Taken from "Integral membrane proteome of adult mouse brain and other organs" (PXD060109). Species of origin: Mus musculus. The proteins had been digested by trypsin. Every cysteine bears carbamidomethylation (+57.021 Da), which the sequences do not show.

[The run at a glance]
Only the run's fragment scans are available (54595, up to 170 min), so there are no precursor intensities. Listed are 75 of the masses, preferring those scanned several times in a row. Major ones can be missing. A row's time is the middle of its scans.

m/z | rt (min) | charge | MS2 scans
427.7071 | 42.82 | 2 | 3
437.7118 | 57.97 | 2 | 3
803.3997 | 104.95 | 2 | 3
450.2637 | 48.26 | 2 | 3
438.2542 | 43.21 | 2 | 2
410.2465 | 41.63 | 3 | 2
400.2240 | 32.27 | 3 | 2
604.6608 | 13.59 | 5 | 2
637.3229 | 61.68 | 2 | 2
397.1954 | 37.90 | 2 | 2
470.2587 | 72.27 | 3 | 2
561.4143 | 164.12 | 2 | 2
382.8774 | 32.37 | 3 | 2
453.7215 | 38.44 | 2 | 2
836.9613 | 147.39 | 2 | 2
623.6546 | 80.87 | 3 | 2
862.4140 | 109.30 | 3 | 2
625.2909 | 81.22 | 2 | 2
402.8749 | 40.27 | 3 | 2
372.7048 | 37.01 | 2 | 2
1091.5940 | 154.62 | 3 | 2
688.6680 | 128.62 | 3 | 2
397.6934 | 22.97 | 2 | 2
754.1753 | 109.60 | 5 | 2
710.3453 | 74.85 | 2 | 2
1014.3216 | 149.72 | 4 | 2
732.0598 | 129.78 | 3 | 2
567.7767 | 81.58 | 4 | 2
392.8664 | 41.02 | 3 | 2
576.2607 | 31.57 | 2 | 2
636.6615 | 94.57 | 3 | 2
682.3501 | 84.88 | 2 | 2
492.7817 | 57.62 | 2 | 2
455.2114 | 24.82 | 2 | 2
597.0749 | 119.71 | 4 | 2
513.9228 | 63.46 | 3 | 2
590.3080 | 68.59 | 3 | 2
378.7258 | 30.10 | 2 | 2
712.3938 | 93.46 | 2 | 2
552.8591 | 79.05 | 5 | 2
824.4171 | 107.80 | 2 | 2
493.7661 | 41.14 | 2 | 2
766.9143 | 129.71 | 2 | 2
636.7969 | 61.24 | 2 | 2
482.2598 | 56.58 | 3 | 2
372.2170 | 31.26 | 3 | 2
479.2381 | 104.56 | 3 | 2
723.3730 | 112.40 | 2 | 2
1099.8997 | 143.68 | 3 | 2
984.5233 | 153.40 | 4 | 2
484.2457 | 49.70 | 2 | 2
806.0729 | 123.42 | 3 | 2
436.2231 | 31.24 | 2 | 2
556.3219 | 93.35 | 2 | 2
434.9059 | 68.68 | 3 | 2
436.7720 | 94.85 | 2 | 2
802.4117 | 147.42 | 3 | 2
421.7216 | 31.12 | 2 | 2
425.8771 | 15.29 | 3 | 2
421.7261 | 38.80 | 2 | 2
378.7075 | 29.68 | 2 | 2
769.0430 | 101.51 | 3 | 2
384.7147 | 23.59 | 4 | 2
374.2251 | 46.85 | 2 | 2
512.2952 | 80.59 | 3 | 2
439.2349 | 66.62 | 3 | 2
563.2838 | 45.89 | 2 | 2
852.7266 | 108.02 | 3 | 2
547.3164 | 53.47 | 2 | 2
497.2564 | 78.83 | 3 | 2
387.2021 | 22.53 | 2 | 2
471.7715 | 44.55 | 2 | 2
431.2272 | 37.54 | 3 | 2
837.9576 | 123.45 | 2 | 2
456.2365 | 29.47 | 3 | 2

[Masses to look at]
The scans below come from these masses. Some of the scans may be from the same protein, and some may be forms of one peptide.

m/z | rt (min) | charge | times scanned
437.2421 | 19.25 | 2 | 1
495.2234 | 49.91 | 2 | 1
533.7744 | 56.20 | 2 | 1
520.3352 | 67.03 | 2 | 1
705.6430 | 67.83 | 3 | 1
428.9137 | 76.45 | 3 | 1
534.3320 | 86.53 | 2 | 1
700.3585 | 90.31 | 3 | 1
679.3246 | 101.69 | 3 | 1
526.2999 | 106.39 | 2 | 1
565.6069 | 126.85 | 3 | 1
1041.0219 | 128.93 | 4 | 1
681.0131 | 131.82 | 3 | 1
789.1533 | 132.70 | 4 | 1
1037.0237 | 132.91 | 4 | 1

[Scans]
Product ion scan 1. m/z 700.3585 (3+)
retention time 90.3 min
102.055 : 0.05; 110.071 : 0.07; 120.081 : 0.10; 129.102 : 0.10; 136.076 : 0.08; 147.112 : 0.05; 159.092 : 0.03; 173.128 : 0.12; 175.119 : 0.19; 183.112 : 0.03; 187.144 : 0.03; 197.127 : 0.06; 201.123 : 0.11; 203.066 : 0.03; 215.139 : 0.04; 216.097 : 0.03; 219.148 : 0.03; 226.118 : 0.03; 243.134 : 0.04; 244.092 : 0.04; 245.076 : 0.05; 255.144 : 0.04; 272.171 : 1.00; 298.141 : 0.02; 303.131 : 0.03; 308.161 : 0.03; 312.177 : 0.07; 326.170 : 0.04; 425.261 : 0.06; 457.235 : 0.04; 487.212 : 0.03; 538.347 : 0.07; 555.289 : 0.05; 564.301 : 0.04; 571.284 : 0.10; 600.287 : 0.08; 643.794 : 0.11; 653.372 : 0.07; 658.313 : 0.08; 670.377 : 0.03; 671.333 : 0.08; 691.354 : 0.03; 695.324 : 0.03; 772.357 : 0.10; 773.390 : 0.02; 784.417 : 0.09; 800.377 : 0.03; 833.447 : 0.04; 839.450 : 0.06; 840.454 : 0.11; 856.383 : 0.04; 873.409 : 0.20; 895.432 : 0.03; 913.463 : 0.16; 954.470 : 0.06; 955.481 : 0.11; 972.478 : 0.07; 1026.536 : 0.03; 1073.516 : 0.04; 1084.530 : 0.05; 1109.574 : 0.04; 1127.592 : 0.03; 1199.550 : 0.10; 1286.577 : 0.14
Interpretation: DQKDIALEITVTNSPSDPR - confident
From: Integrin alpha-6 (Itga6, Q61739)
Peaks accounted for:
m/z 175.12: y1
m/z 272.17: y2
m/z 571.28: y5
m/z 658.31: y6
m/z 772.36: y7
m/z 873.41: y8
m/z 972.48: y9
m/z 1073.52: y10
m/z 244.09: b2
m/z 487.21: b4
m/z 671.33: b6
m/z 784.42: b7
m/z 913.46: b8
m/z 457.24: b8^2
m/z 1026.54: b9
m/z 1127.59: b10
m/z 564.30: b10^2
m/z 255.14: y2-NH3
m/z 856.38: y8-NH3
m/z 954.47: y9-H2O
m/z 1109.57: b10-H2O
m/z 555.29: b10-H2O^2
m/z 216.10: a2
m/z 173.13: int. TV-CO
m/z 183.11: int. TV-H2O
m/z 187.14: int. IT-CO
m/z 197.13: int. IT-H2O
m/z 201.12: int. TV
m/z 203.07: int. SD
m/z 215.14: int. IT
m/z 243.13: int. LE
m/z 303.13: int. TNS
m/z 102.06: imm. E

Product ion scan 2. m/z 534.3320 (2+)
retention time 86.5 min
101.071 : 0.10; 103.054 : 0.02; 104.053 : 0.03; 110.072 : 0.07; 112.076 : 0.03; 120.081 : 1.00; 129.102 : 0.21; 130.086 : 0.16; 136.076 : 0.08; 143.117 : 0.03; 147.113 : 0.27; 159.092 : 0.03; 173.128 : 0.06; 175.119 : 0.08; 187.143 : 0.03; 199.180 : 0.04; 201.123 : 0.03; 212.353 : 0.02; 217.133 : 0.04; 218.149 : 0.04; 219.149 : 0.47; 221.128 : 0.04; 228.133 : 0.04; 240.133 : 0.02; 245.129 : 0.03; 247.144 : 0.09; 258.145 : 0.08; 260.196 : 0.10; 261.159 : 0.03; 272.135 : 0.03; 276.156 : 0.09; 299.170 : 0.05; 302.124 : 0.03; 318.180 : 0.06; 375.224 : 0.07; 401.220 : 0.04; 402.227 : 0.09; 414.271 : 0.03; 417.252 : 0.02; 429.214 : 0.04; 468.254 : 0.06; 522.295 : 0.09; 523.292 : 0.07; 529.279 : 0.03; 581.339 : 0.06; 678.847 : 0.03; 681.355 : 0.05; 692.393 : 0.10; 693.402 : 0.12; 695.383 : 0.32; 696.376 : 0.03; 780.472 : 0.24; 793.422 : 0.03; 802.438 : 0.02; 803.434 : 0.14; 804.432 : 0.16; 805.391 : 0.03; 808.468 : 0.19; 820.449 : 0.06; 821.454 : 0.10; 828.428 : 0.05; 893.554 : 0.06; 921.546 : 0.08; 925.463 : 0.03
Interpretation: S[+27.9949]RPVINILK - tentative or [+27.9949]-SRPVINILK - doubtful
From: Integrin alpha-6 (Itga6, Q61739), if the peptide is right
Peaks accounted for (top candidate):
m/z 147.11: y1
m/z 260.20: y2
m/z 272.14: b2
m/z 468.25: b4
m/z 581.34: b5
m/z 695.38: b6
m/z 808.47: b7
m/z 921.55: b8
m/z 129.10: y1-H2O
m/z 130.09: y1-NH3
m/z 780.47: a7
m/z 893.55: a8

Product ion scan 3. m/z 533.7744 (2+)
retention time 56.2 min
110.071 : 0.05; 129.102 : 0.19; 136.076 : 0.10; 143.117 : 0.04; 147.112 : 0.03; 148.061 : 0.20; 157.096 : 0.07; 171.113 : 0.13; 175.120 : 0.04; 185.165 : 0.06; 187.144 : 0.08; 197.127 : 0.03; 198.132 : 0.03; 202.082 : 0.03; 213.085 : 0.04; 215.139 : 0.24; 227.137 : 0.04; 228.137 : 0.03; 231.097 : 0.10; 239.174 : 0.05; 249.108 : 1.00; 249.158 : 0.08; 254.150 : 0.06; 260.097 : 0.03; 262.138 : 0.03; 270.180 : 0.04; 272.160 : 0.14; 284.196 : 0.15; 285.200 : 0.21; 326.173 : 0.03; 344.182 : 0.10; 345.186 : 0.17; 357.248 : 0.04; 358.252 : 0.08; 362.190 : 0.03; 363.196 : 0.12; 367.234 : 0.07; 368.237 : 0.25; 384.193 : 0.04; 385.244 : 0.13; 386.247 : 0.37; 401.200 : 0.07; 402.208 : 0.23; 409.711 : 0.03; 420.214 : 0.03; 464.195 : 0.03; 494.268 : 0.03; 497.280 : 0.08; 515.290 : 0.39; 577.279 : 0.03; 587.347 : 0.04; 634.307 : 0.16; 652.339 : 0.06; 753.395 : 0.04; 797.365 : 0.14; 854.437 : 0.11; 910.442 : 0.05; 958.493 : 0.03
Interpretation: GVLYGESVDK - fairly confident
From: T-cell surface glycoprotein CD8 beta chain (Cd8b, P10300)
Peaks accounted for:
m/z 147.11: y1
m/z 262.14: y2
m/z 577.28: y5
m/z 634.31: y6
m/z 797.37: y7
m/z 910.44: y8
m/z 157.10: b2
m/z 270.18: b3
m/z 344.18: y3-NH3
m/z 129.10: a2
m/z 136.08: imm. Y

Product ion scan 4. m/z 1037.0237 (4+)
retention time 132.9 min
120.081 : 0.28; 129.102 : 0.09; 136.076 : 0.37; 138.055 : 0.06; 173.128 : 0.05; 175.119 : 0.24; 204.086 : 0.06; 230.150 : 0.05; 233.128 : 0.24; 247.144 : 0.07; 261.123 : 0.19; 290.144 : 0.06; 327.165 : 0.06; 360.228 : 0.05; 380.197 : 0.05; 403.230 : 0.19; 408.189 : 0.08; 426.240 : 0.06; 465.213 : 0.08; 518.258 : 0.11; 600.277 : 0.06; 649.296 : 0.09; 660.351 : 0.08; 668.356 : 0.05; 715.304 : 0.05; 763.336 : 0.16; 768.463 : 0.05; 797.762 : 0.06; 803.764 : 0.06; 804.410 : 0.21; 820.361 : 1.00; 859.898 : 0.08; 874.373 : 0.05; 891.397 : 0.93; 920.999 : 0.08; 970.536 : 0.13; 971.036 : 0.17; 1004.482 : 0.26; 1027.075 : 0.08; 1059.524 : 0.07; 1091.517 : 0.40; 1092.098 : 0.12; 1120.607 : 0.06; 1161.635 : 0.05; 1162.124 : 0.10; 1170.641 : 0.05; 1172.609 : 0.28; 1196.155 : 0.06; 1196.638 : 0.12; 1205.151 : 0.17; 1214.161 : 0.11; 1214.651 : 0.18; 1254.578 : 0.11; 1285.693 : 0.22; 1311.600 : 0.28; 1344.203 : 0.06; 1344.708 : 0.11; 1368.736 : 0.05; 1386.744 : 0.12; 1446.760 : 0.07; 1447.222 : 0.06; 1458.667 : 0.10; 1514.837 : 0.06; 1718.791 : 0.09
Interpretation: VFIYHGSPTGIITKPTQVLEGTSPYFGYSIAGNMDLDR - confident
From: Integrin alpha-6 (Itga6, Q61739)
Peaks accounted for:
m/z 175.12: y1
m/z 290.14: y2
m/z 403.23: y3
m/z 518.26: y4
m/z 649.30: y5
m/z 763.34: y6
m/z 820.36: y7
m/z 891.40: y8
m/z 1004.48: y9
m/z 1091.52: y10
m/z 1254.58: y11
m/z 1311.60: y12
m/z 1458.67: y13
m/z 1718.79: y15
m/z 859.90: y15^2
m/z 247.14: b2
m/z 360.23: b3
m/z 660.35: b5
m/z 804.41: b7
m/z 1059.52: b10
m/z 1172.61: b11
m/z 1285.69: b12
m/z 1386.74: b13
m/z 1514.84: b14
m/z 921.00: b17^2
m/z 970.54: b18^2
m/z 1027.08: b19^2
m/z 1170.64: b22^2
m/z 1344.20: b25^2
m/z 874.37: y8-NH3
m/z 1368.74: b13-H2O
m/z 1161.64: b22-H2O^2
m/z 1162.12: b22-NH3^2
m/z 1205.15: b23-H2O^2
m/z 230.15: int. TK
m/z 233.13: int. PY-CO
m/z 261.12: int. PY
m/z 327.17: int. PTQ
m/z 408.19: int. PYF
m/z 465.21: int. PYFG
m/z 715.30: int. PYFGYS
m/z 120.08: imm. F
m/z 136.08: imm. Y
m/z 971.04: b18^2 M+1
m/z 1344.71: b25^2 M+1

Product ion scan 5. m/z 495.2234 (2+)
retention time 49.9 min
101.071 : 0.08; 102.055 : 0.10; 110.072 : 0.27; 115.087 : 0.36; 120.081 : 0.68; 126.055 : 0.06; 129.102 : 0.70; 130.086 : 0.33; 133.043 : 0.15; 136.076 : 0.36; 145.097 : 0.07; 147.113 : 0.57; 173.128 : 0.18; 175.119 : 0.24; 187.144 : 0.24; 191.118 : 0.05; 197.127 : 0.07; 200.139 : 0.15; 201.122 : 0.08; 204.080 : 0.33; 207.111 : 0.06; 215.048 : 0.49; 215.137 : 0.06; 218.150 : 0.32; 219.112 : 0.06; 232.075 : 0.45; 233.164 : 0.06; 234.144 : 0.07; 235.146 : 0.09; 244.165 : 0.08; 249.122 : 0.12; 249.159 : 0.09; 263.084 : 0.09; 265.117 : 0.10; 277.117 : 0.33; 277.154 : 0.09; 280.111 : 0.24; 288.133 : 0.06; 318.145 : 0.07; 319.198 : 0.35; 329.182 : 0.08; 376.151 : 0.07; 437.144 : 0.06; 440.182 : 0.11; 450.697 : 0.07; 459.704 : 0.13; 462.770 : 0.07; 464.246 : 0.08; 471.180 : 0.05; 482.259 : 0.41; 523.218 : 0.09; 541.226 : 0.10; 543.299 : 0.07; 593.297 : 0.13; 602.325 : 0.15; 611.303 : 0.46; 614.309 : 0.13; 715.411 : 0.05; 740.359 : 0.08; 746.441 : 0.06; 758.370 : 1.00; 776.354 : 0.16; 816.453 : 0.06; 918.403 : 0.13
Interpretation: ACFEYTAK - confident
From: Integrin alpha-6 (Itga6, Q61739)
Peaks accounted for:
m/z 147.11: y1
m/z 218.15: y2
m/z 319.20: y3
m/z 482.26: y4
m/z 611.30: y5
m/z 758.37: y6
m/z 918.40: y7
m/z 459.70: y7^2
m/z 232.08: b2
m/z 129.10: y1-H2O
m/z 130.09: y1-NH3
m/z 200.14: y2-H2O
m/z 201.12: y2-NH3
m/z 464.25: y4-H2O
m/z 593.30: y5-H2O
m/z 740.36: y6-H2O
m/z 450.70: y7-H2O^2
m/z 204.08: a2
m/z 249.12: int. FE-CO
m/z 265.12: int. YT
m/z 277.12: int. FE
m/z 440.18: int. FEY
m/z 541.23: int. FEYT
m/z 102.06: imm. E
m/z 120.08: imm. F
m/z 133.04: imm. C(cam)
m/z 136.08: imm. Y

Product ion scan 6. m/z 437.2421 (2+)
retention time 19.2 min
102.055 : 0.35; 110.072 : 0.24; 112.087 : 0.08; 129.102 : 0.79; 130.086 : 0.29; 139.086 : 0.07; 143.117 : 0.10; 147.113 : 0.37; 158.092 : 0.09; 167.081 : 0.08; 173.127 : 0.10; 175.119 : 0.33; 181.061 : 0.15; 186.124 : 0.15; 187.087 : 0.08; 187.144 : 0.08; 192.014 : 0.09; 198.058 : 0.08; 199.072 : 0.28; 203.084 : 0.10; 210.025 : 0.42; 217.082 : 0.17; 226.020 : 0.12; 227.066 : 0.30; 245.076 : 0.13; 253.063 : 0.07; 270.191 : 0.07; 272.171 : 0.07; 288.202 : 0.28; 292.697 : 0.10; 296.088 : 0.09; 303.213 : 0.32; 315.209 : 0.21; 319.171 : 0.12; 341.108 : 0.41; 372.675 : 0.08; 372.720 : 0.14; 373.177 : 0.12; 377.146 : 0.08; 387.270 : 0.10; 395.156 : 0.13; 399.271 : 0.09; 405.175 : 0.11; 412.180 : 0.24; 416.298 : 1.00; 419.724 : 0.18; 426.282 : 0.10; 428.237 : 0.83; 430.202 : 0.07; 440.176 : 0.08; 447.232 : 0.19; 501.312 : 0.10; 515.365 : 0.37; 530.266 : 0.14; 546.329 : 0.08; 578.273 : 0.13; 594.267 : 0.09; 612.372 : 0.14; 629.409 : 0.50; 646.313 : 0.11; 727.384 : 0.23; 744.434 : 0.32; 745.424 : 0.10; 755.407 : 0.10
Interpretation: EDNVIRK - confident
From: Integrin alpha-6 (Itga6, Q61739)
Peaks accounted for:
m/z 147.11: y1
m/z 303.21: y2
m/z 416.30: y3
m/z 515.37: y4
m/z 629.41: y5
m/z 315.21: y5^2
m/z 744.43: y6
m/z 372.72: y6^2
m/z 245.08: b2
m/z 129.10: y1-H2O
m/z 130.09: y1-NH3
m/z 399.27: y3-NH3
m/z 227.07: b2-H2O
m/z 341.11: b3-H2O
m/z 440.18: b4-H2O
m/z 102.06: a1
m/z 217.08: a2
m/z 428.24: precursor-H2O^2
m/z 270.19: int. IR
m/z 112.09: imm. R-NH3

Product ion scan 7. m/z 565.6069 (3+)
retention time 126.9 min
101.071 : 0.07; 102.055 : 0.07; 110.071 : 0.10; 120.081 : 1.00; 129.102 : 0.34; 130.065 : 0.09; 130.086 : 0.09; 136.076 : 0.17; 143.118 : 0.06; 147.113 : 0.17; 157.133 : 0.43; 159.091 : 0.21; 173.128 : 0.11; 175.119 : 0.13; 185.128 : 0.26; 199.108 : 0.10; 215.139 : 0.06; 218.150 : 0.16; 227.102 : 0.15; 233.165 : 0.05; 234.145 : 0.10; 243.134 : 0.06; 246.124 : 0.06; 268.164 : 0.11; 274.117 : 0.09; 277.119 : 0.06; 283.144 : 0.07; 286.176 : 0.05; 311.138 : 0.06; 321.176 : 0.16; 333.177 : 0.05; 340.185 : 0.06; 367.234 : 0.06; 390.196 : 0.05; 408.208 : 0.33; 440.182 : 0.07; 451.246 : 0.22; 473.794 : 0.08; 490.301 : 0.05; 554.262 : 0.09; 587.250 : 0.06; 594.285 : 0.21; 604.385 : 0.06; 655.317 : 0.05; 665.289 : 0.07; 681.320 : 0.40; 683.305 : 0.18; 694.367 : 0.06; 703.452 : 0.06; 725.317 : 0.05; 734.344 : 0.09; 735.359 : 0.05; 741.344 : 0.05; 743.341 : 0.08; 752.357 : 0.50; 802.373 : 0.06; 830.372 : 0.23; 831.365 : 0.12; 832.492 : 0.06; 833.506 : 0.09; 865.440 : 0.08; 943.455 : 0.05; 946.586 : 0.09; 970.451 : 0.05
Interpretation: DKYFEFLASWSSSK - confident
From: T-cell surface glycoprotein CD8 beta chain (Cd8b, P10300)
Peaks accounted for:
m/z 147.11: y1
m/z 234.15: y2
m/z 321.18: y3
m/z 408.21: y4
m/z 594.29: y5
m/z 681.32: y6
m/z 752.36: y7
m/z 865.44: y8
m/z 554.26: b4
m/z 683.31: b5
m/z 830.37: b6
m/z 943.46: b7
m/z 129.10: y1-H2O
m/z 130.09: y1-NH3
m/z 390.20: y4-H2O
m/z 734.34: y7-H2O
m/z 227.10: b2-NH3
m/z 665.29: b5-H2O
m/z 802.37: a6
m/z 157.13: int. LA-CO
m/z 185.13: int. LA
m/z 246.12: int. SW-CO
m/z 274.12: int. SW
m/z 277.12: int. FE
m/z 283.14: int. YF-CO
m/z 311.14: int. YF
m/z 440.18: int. YFE
m/z 587.25: int. YFEF
m/z 102.06: imm. E
m/z 120.08: imm. F
m/z 136.08: imm. Y
m/z 159.09: imm. W

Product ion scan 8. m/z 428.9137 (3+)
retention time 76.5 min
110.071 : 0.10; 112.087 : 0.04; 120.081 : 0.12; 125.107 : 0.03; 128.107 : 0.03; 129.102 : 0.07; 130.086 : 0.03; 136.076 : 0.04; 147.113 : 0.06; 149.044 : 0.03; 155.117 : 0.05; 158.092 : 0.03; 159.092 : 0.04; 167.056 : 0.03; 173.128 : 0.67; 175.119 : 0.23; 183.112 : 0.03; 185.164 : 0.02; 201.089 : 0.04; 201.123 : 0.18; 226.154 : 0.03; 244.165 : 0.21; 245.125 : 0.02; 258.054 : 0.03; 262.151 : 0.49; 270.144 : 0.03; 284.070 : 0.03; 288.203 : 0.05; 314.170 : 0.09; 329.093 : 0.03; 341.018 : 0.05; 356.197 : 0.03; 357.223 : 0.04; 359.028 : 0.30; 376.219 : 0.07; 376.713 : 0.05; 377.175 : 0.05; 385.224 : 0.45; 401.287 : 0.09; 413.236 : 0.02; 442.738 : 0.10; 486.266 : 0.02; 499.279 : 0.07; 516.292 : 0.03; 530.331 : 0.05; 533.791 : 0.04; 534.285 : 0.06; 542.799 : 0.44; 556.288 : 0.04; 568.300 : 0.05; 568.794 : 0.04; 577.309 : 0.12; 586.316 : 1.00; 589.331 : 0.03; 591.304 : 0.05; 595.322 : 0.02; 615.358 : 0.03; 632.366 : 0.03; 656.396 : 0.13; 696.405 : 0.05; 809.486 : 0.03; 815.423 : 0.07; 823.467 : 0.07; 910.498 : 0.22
Interpretation: LSLRPELVDSR - confident
From: Solute carrier family 25 member 44 (Slc25a44, Q8BGF9)
Peaks accounted for:
m/z 175.12: y1
m/z 262.15: y2
m/z 377.18: y3
m/z 589.33: y5
m/z 815.42: y7
m/z 486.27: y8^2
m/z 201.12: b2
m/z 696.41: b6
m/z 809.49: b7
m/z 158.09: y1-NH3
m/z 245.13: y2-NH3
m/z 183.11: b2-H2O
m/z 173.13: a2
m/z 357.22: int. SLR
m/z 112.09: imm. R-NH3

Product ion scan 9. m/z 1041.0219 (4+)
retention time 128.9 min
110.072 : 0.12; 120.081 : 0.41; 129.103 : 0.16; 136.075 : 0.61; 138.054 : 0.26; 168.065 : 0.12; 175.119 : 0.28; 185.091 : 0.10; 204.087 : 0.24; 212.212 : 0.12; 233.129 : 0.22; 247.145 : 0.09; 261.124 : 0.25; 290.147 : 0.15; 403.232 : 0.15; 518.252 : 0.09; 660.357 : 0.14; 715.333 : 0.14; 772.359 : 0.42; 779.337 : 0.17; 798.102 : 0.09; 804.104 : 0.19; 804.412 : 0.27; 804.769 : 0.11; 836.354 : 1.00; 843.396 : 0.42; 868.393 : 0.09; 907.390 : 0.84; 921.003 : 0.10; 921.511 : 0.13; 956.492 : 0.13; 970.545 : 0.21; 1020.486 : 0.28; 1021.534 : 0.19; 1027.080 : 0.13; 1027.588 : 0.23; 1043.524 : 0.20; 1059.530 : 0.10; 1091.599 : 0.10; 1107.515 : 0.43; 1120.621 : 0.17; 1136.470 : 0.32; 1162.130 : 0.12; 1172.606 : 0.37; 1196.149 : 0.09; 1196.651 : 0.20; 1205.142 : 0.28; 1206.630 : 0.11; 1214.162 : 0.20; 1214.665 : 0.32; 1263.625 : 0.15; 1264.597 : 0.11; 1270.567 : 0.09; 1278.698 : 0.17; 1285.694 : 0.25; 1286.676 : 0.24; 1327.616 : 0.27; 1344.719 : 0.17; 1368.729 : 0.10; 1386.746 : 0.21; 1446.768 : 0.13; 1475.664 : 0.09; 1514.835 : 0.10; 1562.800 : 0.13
Relative to scan 4, this peptide measures about 15.99 Da heavier. Recurring here: that scan's b14, b17^2, b18^2, b19^2, y1, y2, y3 and y4. Shifted by that mass: scan 4's y6 to 779.34, y7 to 836.35, y8 to 907.39, y9 to 1020.49, y10 to 1107.52.
Interpretation: VFIYHGSPTGIITKPTQVLEGTSPYFGYSIAGNM[+15.9949]DLDR - confident
From: Integrin alpha-6 (Itga6, Q61739)
Peaks accounted for:
m/z 175.12: y1
m/z 290.15: y2
m/z 403.23: y3
m/z 518.25: y4
m/z 779.34: y6
m/z 836.35: y7
m/z 907.39: y8
m/z 1020.49: y9
m/z 1107.52: y10
m/z 1270.57: y11
m/z 1327.62: y12
m/z 247.15: b2
m/z 660.36: b5
m/z 804.41: b7
m/z 1059.53: b10
m/z 1172.61: b11
m/z 1285.69: b12
m/z 1386.75: b13
m/z 1514.84: b14
m/z 921.00: b17^2
m/z 970.55: b18^2
m/z 1027.08: b19^2
m/z 1091.60: b20^2
m/z 1214.16: b23^2
m/z 772.36: y7-CH4SO
m/z 843.40: y8-CH4SO
m/z 1368.73: b13-H2O
m/z 1162.13: b22-NH3^2
m/z 1205.14: b23-H2O^2
m/z 1562.80: b29-NH3^2
m/z 185.09: int. SP
m/z 233.13: int. PY-CO
m/z 261.12: int. PY
m/z 110.07: imm. H
m/z 120.08: imm. F
m/z 136.08: imm. Y
m/z 921.51: b17^2 M+1
m/z 1027.59: b19^2 M+1
m/z 1214.67: b23^2 M+1

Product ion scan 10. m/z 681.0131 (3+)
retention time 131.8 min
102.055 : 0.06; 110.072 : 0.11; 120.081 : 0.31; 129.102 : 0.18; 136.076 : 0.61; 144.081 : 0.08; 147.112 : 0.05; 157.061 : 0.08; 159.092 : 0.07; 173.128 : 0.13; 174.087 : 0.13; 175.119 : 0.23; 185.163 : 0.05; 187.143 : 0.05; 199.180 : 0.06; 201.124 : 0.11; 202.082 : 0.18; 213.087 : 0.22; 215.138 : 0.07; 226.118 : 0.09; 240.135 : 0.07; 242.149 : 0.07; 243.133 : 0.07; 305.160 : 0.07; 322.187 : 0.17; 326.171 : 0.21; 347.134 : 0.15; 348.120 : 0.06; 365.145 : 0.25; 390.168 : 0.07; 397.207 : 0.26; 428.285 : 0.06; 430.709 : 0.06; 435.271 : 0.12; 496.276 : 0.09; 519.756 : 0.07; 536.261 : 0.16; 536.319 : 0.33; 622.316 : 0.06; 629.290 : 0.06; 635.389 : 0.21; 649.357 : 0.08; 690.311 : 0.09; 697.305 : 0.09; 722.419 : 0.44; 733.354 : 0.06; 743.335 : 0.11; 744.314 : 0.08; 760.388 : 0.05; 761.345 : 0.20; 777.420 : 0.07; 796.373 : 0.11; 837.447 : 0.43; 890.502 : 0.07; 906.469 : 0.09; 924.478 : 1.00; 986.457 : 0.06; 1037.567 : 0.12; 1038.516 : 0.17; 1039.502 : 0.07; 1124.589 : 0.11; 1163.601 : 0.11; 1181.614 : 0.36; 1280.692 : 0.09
Interpretation: NSYPDLAVGSLSDSVTIFR - confident
From: Integrin alpha-6 (Itga6, Q61739)
Peaks accounted for:
m/z 175.12: y1
m/z 322.19: y2
m/z 435.27: y3
m/z 536.32: y4
m/z 635.39: y5
m/z 722.42: y6
m/z 837.45: y7
m/z 924.48: y8
m/z 1037.57: y9
m/z 1124.59: y10
m/z 1181.61: y11
m/z 1280.69: y12
m/z 202.08: b2
m/z 365.15: b3
m/z 690.31: b6
m/z 761.35: b7
m/z 305.16: y2-NH3
m/z 906.47: y8-H2O
m/z 1163.60: y11-H2O
m/z 347.13: b3-H2O
m/z 348.12: b3-NH3
m/z 743.34: b7-H2O
m/z 744.31: b7-NH3
m/z 986.46: b10-H2O
m/z 174.09: a2
m/z 733.35: a7
m/z 173.13: int. SL-CO
m/z 187.14: int. TI-CO
m/z 201.12: int. SL
m/z 213.09: int. PD
m/z 215.14: int. TI
m/z 326.17: int. PDL
m/z 397.21: int. PDLA
m/z 496.28: int. PDLAV
m/z 120.08: imm. F
m/z 136.08: imm. Y

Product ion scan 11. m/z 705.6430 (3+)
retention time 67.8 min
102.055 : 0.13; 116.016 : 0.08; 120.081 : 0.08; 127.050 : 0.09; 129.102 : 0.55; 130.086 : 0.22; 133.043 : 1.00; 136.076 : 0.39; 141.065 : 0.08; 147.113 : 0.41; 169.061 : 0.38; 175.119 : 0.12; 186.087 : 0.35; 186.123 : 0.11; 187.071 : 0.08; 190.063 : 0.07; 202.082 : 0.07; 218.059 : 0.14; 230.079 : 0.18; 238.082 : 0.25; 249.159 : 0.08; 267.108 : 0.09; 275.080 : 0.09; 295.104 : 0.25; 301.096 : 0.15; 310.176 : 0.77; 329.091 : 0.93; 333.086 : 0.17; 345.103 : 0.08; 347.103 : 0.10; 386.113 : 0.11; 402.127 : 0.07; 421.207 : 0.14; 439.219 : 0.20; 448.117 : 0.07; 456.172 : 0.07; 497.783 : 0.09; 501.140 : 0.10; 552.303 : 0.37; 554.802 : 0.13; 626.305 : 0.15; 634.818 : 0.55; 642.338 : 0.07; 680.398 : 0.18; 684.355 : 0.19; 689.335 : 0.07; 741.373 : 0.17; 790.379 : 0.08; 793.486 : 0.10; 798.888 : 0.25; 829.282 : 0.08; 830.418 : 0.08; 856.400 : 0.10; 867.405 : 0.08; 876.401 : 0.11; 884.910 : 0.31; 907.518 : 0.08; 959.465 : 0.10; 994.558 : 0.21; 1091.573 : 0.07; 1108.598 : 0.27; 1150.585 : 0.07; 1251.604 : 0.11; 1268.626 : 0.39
Interpretation: EGCGDDNVCNSNLKLEYK - confident
From: Integrin alpha-6 (Itga6, Q61739)
Peaks accounted for:
m/z 147.11: y1
m/z 310.18: y2
m/z 439.22: y3
m/z 552.30: y4
m/z 680.40: y5
m/z 793.49: y6
m/z 907.52: y7
m/z 994.56: y8
m/z 497.78: y8^2
m/z 1108.60: y9
m/z 554.80: y9^2
m/z 1268.63: y10
m/z 634.82: y10^2
m/z 684.36: y11^2
m/z 741.37: y12^2
m/z 798.89: y13^2
m/z 856.40: y14^2
m/z 884.91: y15^2
m/z 187.07: b2
m/z 347.10: b3
m/z 129.10: y1-H2O
m/z 130.09: y1-NH3
m/z 421.21: y3-H2O
m/z 1091.57: y9-NH3
m/z 1251.60: y10-NH3
m/z 626.31: y10-NH3^2
m/z 790.38: y13-NH3^2
m/z 876.40: y15-NH3^2
m/z 169.06: b2-H2O
m/z 329.09: b3-H2O
m/z 386.11: b4-H2O
m/z 501.14: b5-H2O
m/z 829.28: b8-H2O
m/z 102.06: a1
m/z 190.06: int. GC-CO
m/z 202.08: int. NS
m/z 218.06: int. GC
m/z 230.08: int. DN
m/z 275.08: int. CN
m/z 333.09: int. CGD
m/z 345.10: int. DDN
m/z 402.13: int. GDDN
m/z 448.12: int. CGDD
m/z 133.04: imm. C(cam)
m/z 136.08: imm. Y

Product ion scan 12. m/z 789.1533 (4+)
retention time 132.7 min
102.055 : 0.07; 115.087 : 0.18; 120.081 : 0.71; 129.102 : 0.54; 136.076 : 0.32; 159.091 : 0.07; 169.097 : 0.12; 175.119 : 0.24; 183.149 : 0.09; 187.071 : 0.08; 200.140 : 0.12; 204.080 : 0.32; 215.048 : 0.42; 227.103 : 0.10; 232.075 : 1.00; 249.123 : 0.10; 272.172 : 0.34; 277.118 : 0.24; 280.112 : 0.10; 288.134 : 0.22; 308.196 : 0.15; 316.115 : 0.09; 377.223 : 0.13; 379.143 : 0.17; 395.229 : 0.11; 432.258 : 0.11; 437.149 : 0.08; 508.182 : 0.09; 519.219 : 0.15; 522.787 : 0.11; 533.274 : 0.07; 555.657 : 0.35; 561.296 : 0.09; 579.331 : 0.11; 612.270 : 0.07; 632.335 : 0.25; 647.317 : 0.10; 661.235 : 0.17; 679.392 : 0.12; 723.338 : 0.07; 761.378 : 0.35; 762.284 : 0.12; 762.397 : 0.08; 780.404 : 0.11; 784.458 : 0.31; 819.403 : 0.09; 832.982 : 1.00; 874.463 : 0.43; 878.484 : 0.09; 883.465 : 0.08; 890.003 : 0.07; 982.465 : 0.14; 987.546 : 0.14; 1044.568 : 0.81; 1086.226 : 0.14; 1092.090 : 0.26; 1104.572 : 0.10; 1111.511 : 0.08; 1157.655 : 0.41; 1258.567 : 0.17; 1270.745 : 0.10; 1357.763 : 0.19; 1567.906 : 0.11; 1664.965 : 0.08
Interpretation: ACFEYTAKPSGYNPPISILGILEAEKER - confident
From: Integrin alpha-6 (Itga6, Q61739)
Peaks accounted for:
m/z 175.12: y1
m/z 432.26: y3
m/z 561.30: y4
m/z 632.34: y5
m/z 761.38: y6
m/z 874.46: y7
m/z 987.55: y8
m/z 1044.57: y9
m/z 522.79: y9^2
m/z 1157.66: y10
m/z 579.33: y10^2
m/z 1270.75: y11
m/z 1357.76: y12
m/z 679.39: y12^2
m/z 1567.91: y14
m/z 784.46: y14^2
m/z 1664.97: y15
m/z 832.98: y15^2
m/z 555.66: y15^3
m/z 890.00: y16^2
m/z 1092.09: y20^2
m/z 232.08: b2
m/z 379.14: b3
m/z 508.18: b4
m/z 204.08: a2
m/z 200.14: int. AK
m/z 249.12: int. FE-CO
m/z 277.12: int. FE
m/z 308.20: int. PPI
m/z 395.23: int. PPIS
m/z 437.15: int. CFE
m/z 519.22: int. PSGYN
m/z 102.06: imm. E
m/z 120.08: imm. F
m/z 136.08: imm. Y

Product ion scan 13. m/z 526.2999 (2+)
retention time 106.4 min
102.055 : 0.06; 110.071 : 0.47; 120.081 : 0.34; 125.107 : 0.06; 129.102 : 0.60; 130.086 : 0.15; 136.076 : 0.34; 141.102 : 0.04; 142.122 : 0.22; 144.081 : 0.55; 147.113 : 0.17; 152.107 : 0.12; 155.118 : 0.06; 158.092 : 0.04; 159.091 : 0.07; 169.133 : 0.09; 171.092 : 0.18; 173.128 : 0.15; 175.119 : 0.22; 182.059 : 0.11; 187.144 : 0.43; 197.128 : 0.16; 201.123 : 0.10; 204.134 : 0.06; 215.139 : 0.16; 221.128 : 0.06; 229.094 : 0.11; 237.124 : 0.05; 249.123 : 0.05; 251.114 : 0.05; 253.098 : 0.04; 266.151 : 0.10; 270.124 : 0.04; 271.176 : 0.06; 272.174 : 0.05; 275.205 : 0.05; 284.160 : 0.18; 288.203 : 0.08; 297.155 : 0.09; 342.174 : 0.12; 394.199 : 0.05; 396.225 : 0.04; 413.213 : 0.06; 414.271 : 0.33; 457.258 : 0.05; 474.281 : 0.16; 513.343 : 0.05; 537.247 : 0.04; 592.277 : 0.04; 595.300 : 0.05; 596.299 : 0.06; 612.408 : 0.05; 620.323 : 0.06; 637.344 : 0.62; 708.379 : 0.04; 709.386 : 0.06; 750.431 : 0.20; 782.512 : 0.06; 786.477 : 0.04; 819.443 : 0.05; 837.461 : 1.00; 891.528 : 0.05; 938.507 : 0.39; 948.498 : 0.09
Interpretation: LTSIYWLR - confident
From: T-cell surface glycoprotein CD8 beta chain (Cd8b, P10300)
Peaks accounted for:
m/z 175.12: y1
m/z 288.20: y2
m/z 474.28: y3
m/z 637.34: y4
m/z 750.43: y5
m/z 837.46: y6
m/z 938.51: y7
m/z 215.14: b2
m/z 158.09: y1-NH3
m/z 271.18: y2-NH3
m/z 457.26: y3-NH3
m/z 620.32: y4-NH3
m/z 819.44: y6-H2O
m/z 197.13: b2-H2O
m/z 284.16: b3-H2O
m/z 187.14: a2
m/z 173.13: int. SI-CO
m/z 201.12: int. SI
m/z 136.08: imm. Y
m/z 159.09: imm. W

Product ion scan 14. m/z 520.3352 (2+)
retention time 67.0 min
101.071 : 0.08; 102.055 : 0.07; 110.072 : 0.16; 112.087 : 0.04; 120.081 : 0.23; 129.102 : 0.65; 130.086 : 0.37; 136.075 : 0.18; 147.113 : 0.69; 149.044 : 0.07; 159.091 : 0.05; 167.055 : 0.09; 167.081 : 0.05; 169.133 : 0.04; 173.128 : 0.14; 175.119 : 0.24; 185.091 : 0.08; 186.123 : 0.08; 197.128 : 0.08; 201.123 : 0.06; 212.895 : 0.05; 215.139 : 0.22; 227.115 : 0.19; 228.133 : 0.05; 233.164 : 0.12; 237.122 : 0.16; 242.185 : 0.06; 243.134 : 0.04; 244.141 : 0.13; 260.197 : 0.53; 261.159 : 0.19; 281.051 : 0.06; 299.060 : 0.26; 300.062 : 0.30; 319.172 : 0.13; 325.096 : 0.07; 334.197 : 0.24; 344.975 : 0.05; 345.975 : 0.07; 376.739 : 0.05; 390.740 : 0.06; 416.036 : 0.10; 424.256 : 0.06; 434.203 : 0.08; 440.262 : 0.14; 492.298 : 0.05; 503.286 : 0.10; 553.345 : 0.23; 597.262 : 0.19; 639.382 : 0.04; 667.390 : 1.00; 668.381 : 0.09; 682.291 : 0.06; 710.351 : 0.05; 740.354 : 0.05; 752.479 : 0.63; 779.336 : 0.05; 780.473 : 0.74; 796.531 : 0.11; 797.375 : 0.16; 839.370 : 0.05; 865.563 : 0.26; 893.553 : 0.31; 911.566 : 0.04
Interpretation: SRPVINILK - confident
From: Integrin alpha-6 (Itga6, Q61739)
Peaks accounted for:
m/z 147.11: y1
m/z 260.20: y2
m/z 796.53: y7
m/z 244.14: b2
m/z 440.26: b4
m/z 553.35: b5
m/z 667.39: b6
m/z 334.20: b6^2
m/z 780.47: b7
m/z 390.74: b7^2
m/z 893.55: b8
m/z 129.10: y1-H2O
m/z 130.09: y1-NH3
m/z 242.19: y2-H2O
m/z 227.12: b2-NH3
m/z 752.48: a7
m/z 865.56: a8
m/z 169.13: int. PV-CO
m/z 197.13: int. PV
m/z 228.13: int. IN
m/z 424.26: int. PVIN
m/z 112.09: imm. R-NH3

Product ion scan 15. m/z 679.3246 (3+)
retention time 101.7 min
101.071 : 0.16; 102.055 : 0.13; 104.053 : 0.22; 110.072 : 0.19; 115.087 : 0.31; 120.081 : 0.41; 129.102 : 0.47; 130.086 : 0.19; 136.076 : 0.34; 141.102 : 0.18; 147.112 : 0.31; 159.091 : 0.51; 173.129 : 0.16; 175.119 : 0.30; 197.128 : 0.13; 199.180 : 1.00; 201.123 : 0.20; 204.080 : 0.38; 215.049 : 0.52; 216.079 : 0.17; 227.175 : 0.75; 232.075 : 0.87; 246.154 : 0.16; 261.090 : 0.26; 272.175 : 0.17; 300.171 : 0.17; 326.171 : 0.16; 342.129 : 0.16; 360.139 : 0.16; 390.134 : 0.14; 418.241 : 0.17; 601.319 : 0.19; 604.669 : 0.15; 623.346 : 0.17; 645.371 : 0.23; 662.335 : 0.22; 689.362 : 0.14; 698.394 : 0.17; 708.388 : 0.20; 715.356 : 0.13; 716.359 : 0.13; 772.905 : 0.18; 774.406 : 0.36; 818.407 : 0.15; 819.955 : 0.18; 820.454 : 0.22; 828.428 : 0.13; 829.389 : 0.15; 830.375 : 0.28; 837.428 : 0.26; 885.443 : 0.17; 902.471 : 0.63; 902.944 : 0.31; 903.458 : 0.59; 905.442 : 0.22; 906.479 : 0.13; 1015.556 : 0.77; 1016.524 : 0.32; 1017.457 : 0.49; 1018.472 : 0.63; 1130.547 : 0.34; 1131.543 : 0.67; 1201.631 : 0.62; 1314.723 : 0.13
Interpretation: ACMEETLWLQENIRDK - confident
From: Integrin alpha-6 (Itga6, Q61739)
Peaks accounted for:
m/z 147.11: y1
m/z 418.24: y3
m/z 645.37: y5
m/z 774.41: y6
m/z 902.47: y7
m/z 1015.56: y8
m/z 1201.63: y9
m/z 601.32: y9^2
m/z 1314.72: y10
m/z 708.39: y11^2
m/z 772.91: y12^2
m/z 837.43: y13^2
m/z 902.94: y14^2
m/z 232.08: b2
m/z 129.10: y1-H2O
m/z 130.09: y1-NH3
m/z 885.44: y7-NH3
m/z 828.43: y13-H2O^2
m/z 204.08: a2
m/z 342.13: int. EET-H2O
m/z 360.14: int. EET
m/z 390.13: int. MEE
m/z 101.07: imm. Q
m/z 102.06: imm. E
m/z 104.05: imm. M
m/z 159.09: imm. W

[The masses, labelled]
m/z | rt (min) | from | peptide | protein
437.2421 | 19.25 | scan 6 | EDNVIRK | Itga6
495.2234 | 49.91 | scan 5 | ACFEYTAK | Itga6
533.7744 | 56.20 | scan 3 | GVLYGESVDK | Cd8b
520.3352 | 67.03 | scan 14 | SRPVINILK | Itga6
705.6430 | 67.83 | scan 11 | EGCGDDNVCNSNLKLEYK | Itga6
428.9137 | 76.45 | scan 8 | LSLRPELVDSR | Slc25a44
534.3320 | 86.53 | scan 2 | S[+27.9949]RPVINILK (uncertain) | Itga6, if the peptide is right
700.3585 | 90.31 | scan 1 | DQKDIALEITVTNSPSDPR | Itga6
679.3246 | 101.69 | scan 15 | ACMEETLWLQENIRDK | Itga6
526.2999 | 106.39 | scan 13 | LTSIYWLR | Cd8b
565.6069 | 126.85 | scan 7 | DKYFEFLASWSSSK | Cd8b
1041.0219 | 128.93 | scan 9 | VFIYHGSPTGIITKPTQVLEGTSPYFGYSIAGNM[+15.9949]DLDR | Itga6
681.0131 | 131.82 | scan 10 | NSYPDLAVGSLSDSVTIFR | Itga6
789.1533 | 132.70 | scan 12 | ACFEYTAKPSGYNPPISILGILEAEKER | Itga6
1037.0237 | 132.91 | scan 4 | VFIYHGSPTGIITKPTQVLEGTSPYFGYSIAGNMDLDR | Itga6

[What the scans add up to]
- Scans 1, 4, 5, 6, 9, 10, 11, 12, 14 and 15: 9 peptides of Integrin alpha-6 (Itga6, Q61739). These scans cover residues 30-36, 407-472, 501-528, 561-576, 624-641 and 668-686 of its 1091 residues. Scan 2 may belong here too.
- Scans 3, 7 and 13: 3 peptides of T-cell surface glycoprotein CD8 beta chain (Cd8b, P10300). These scans cover residues 49-56 and 63-86 of its 213 residues.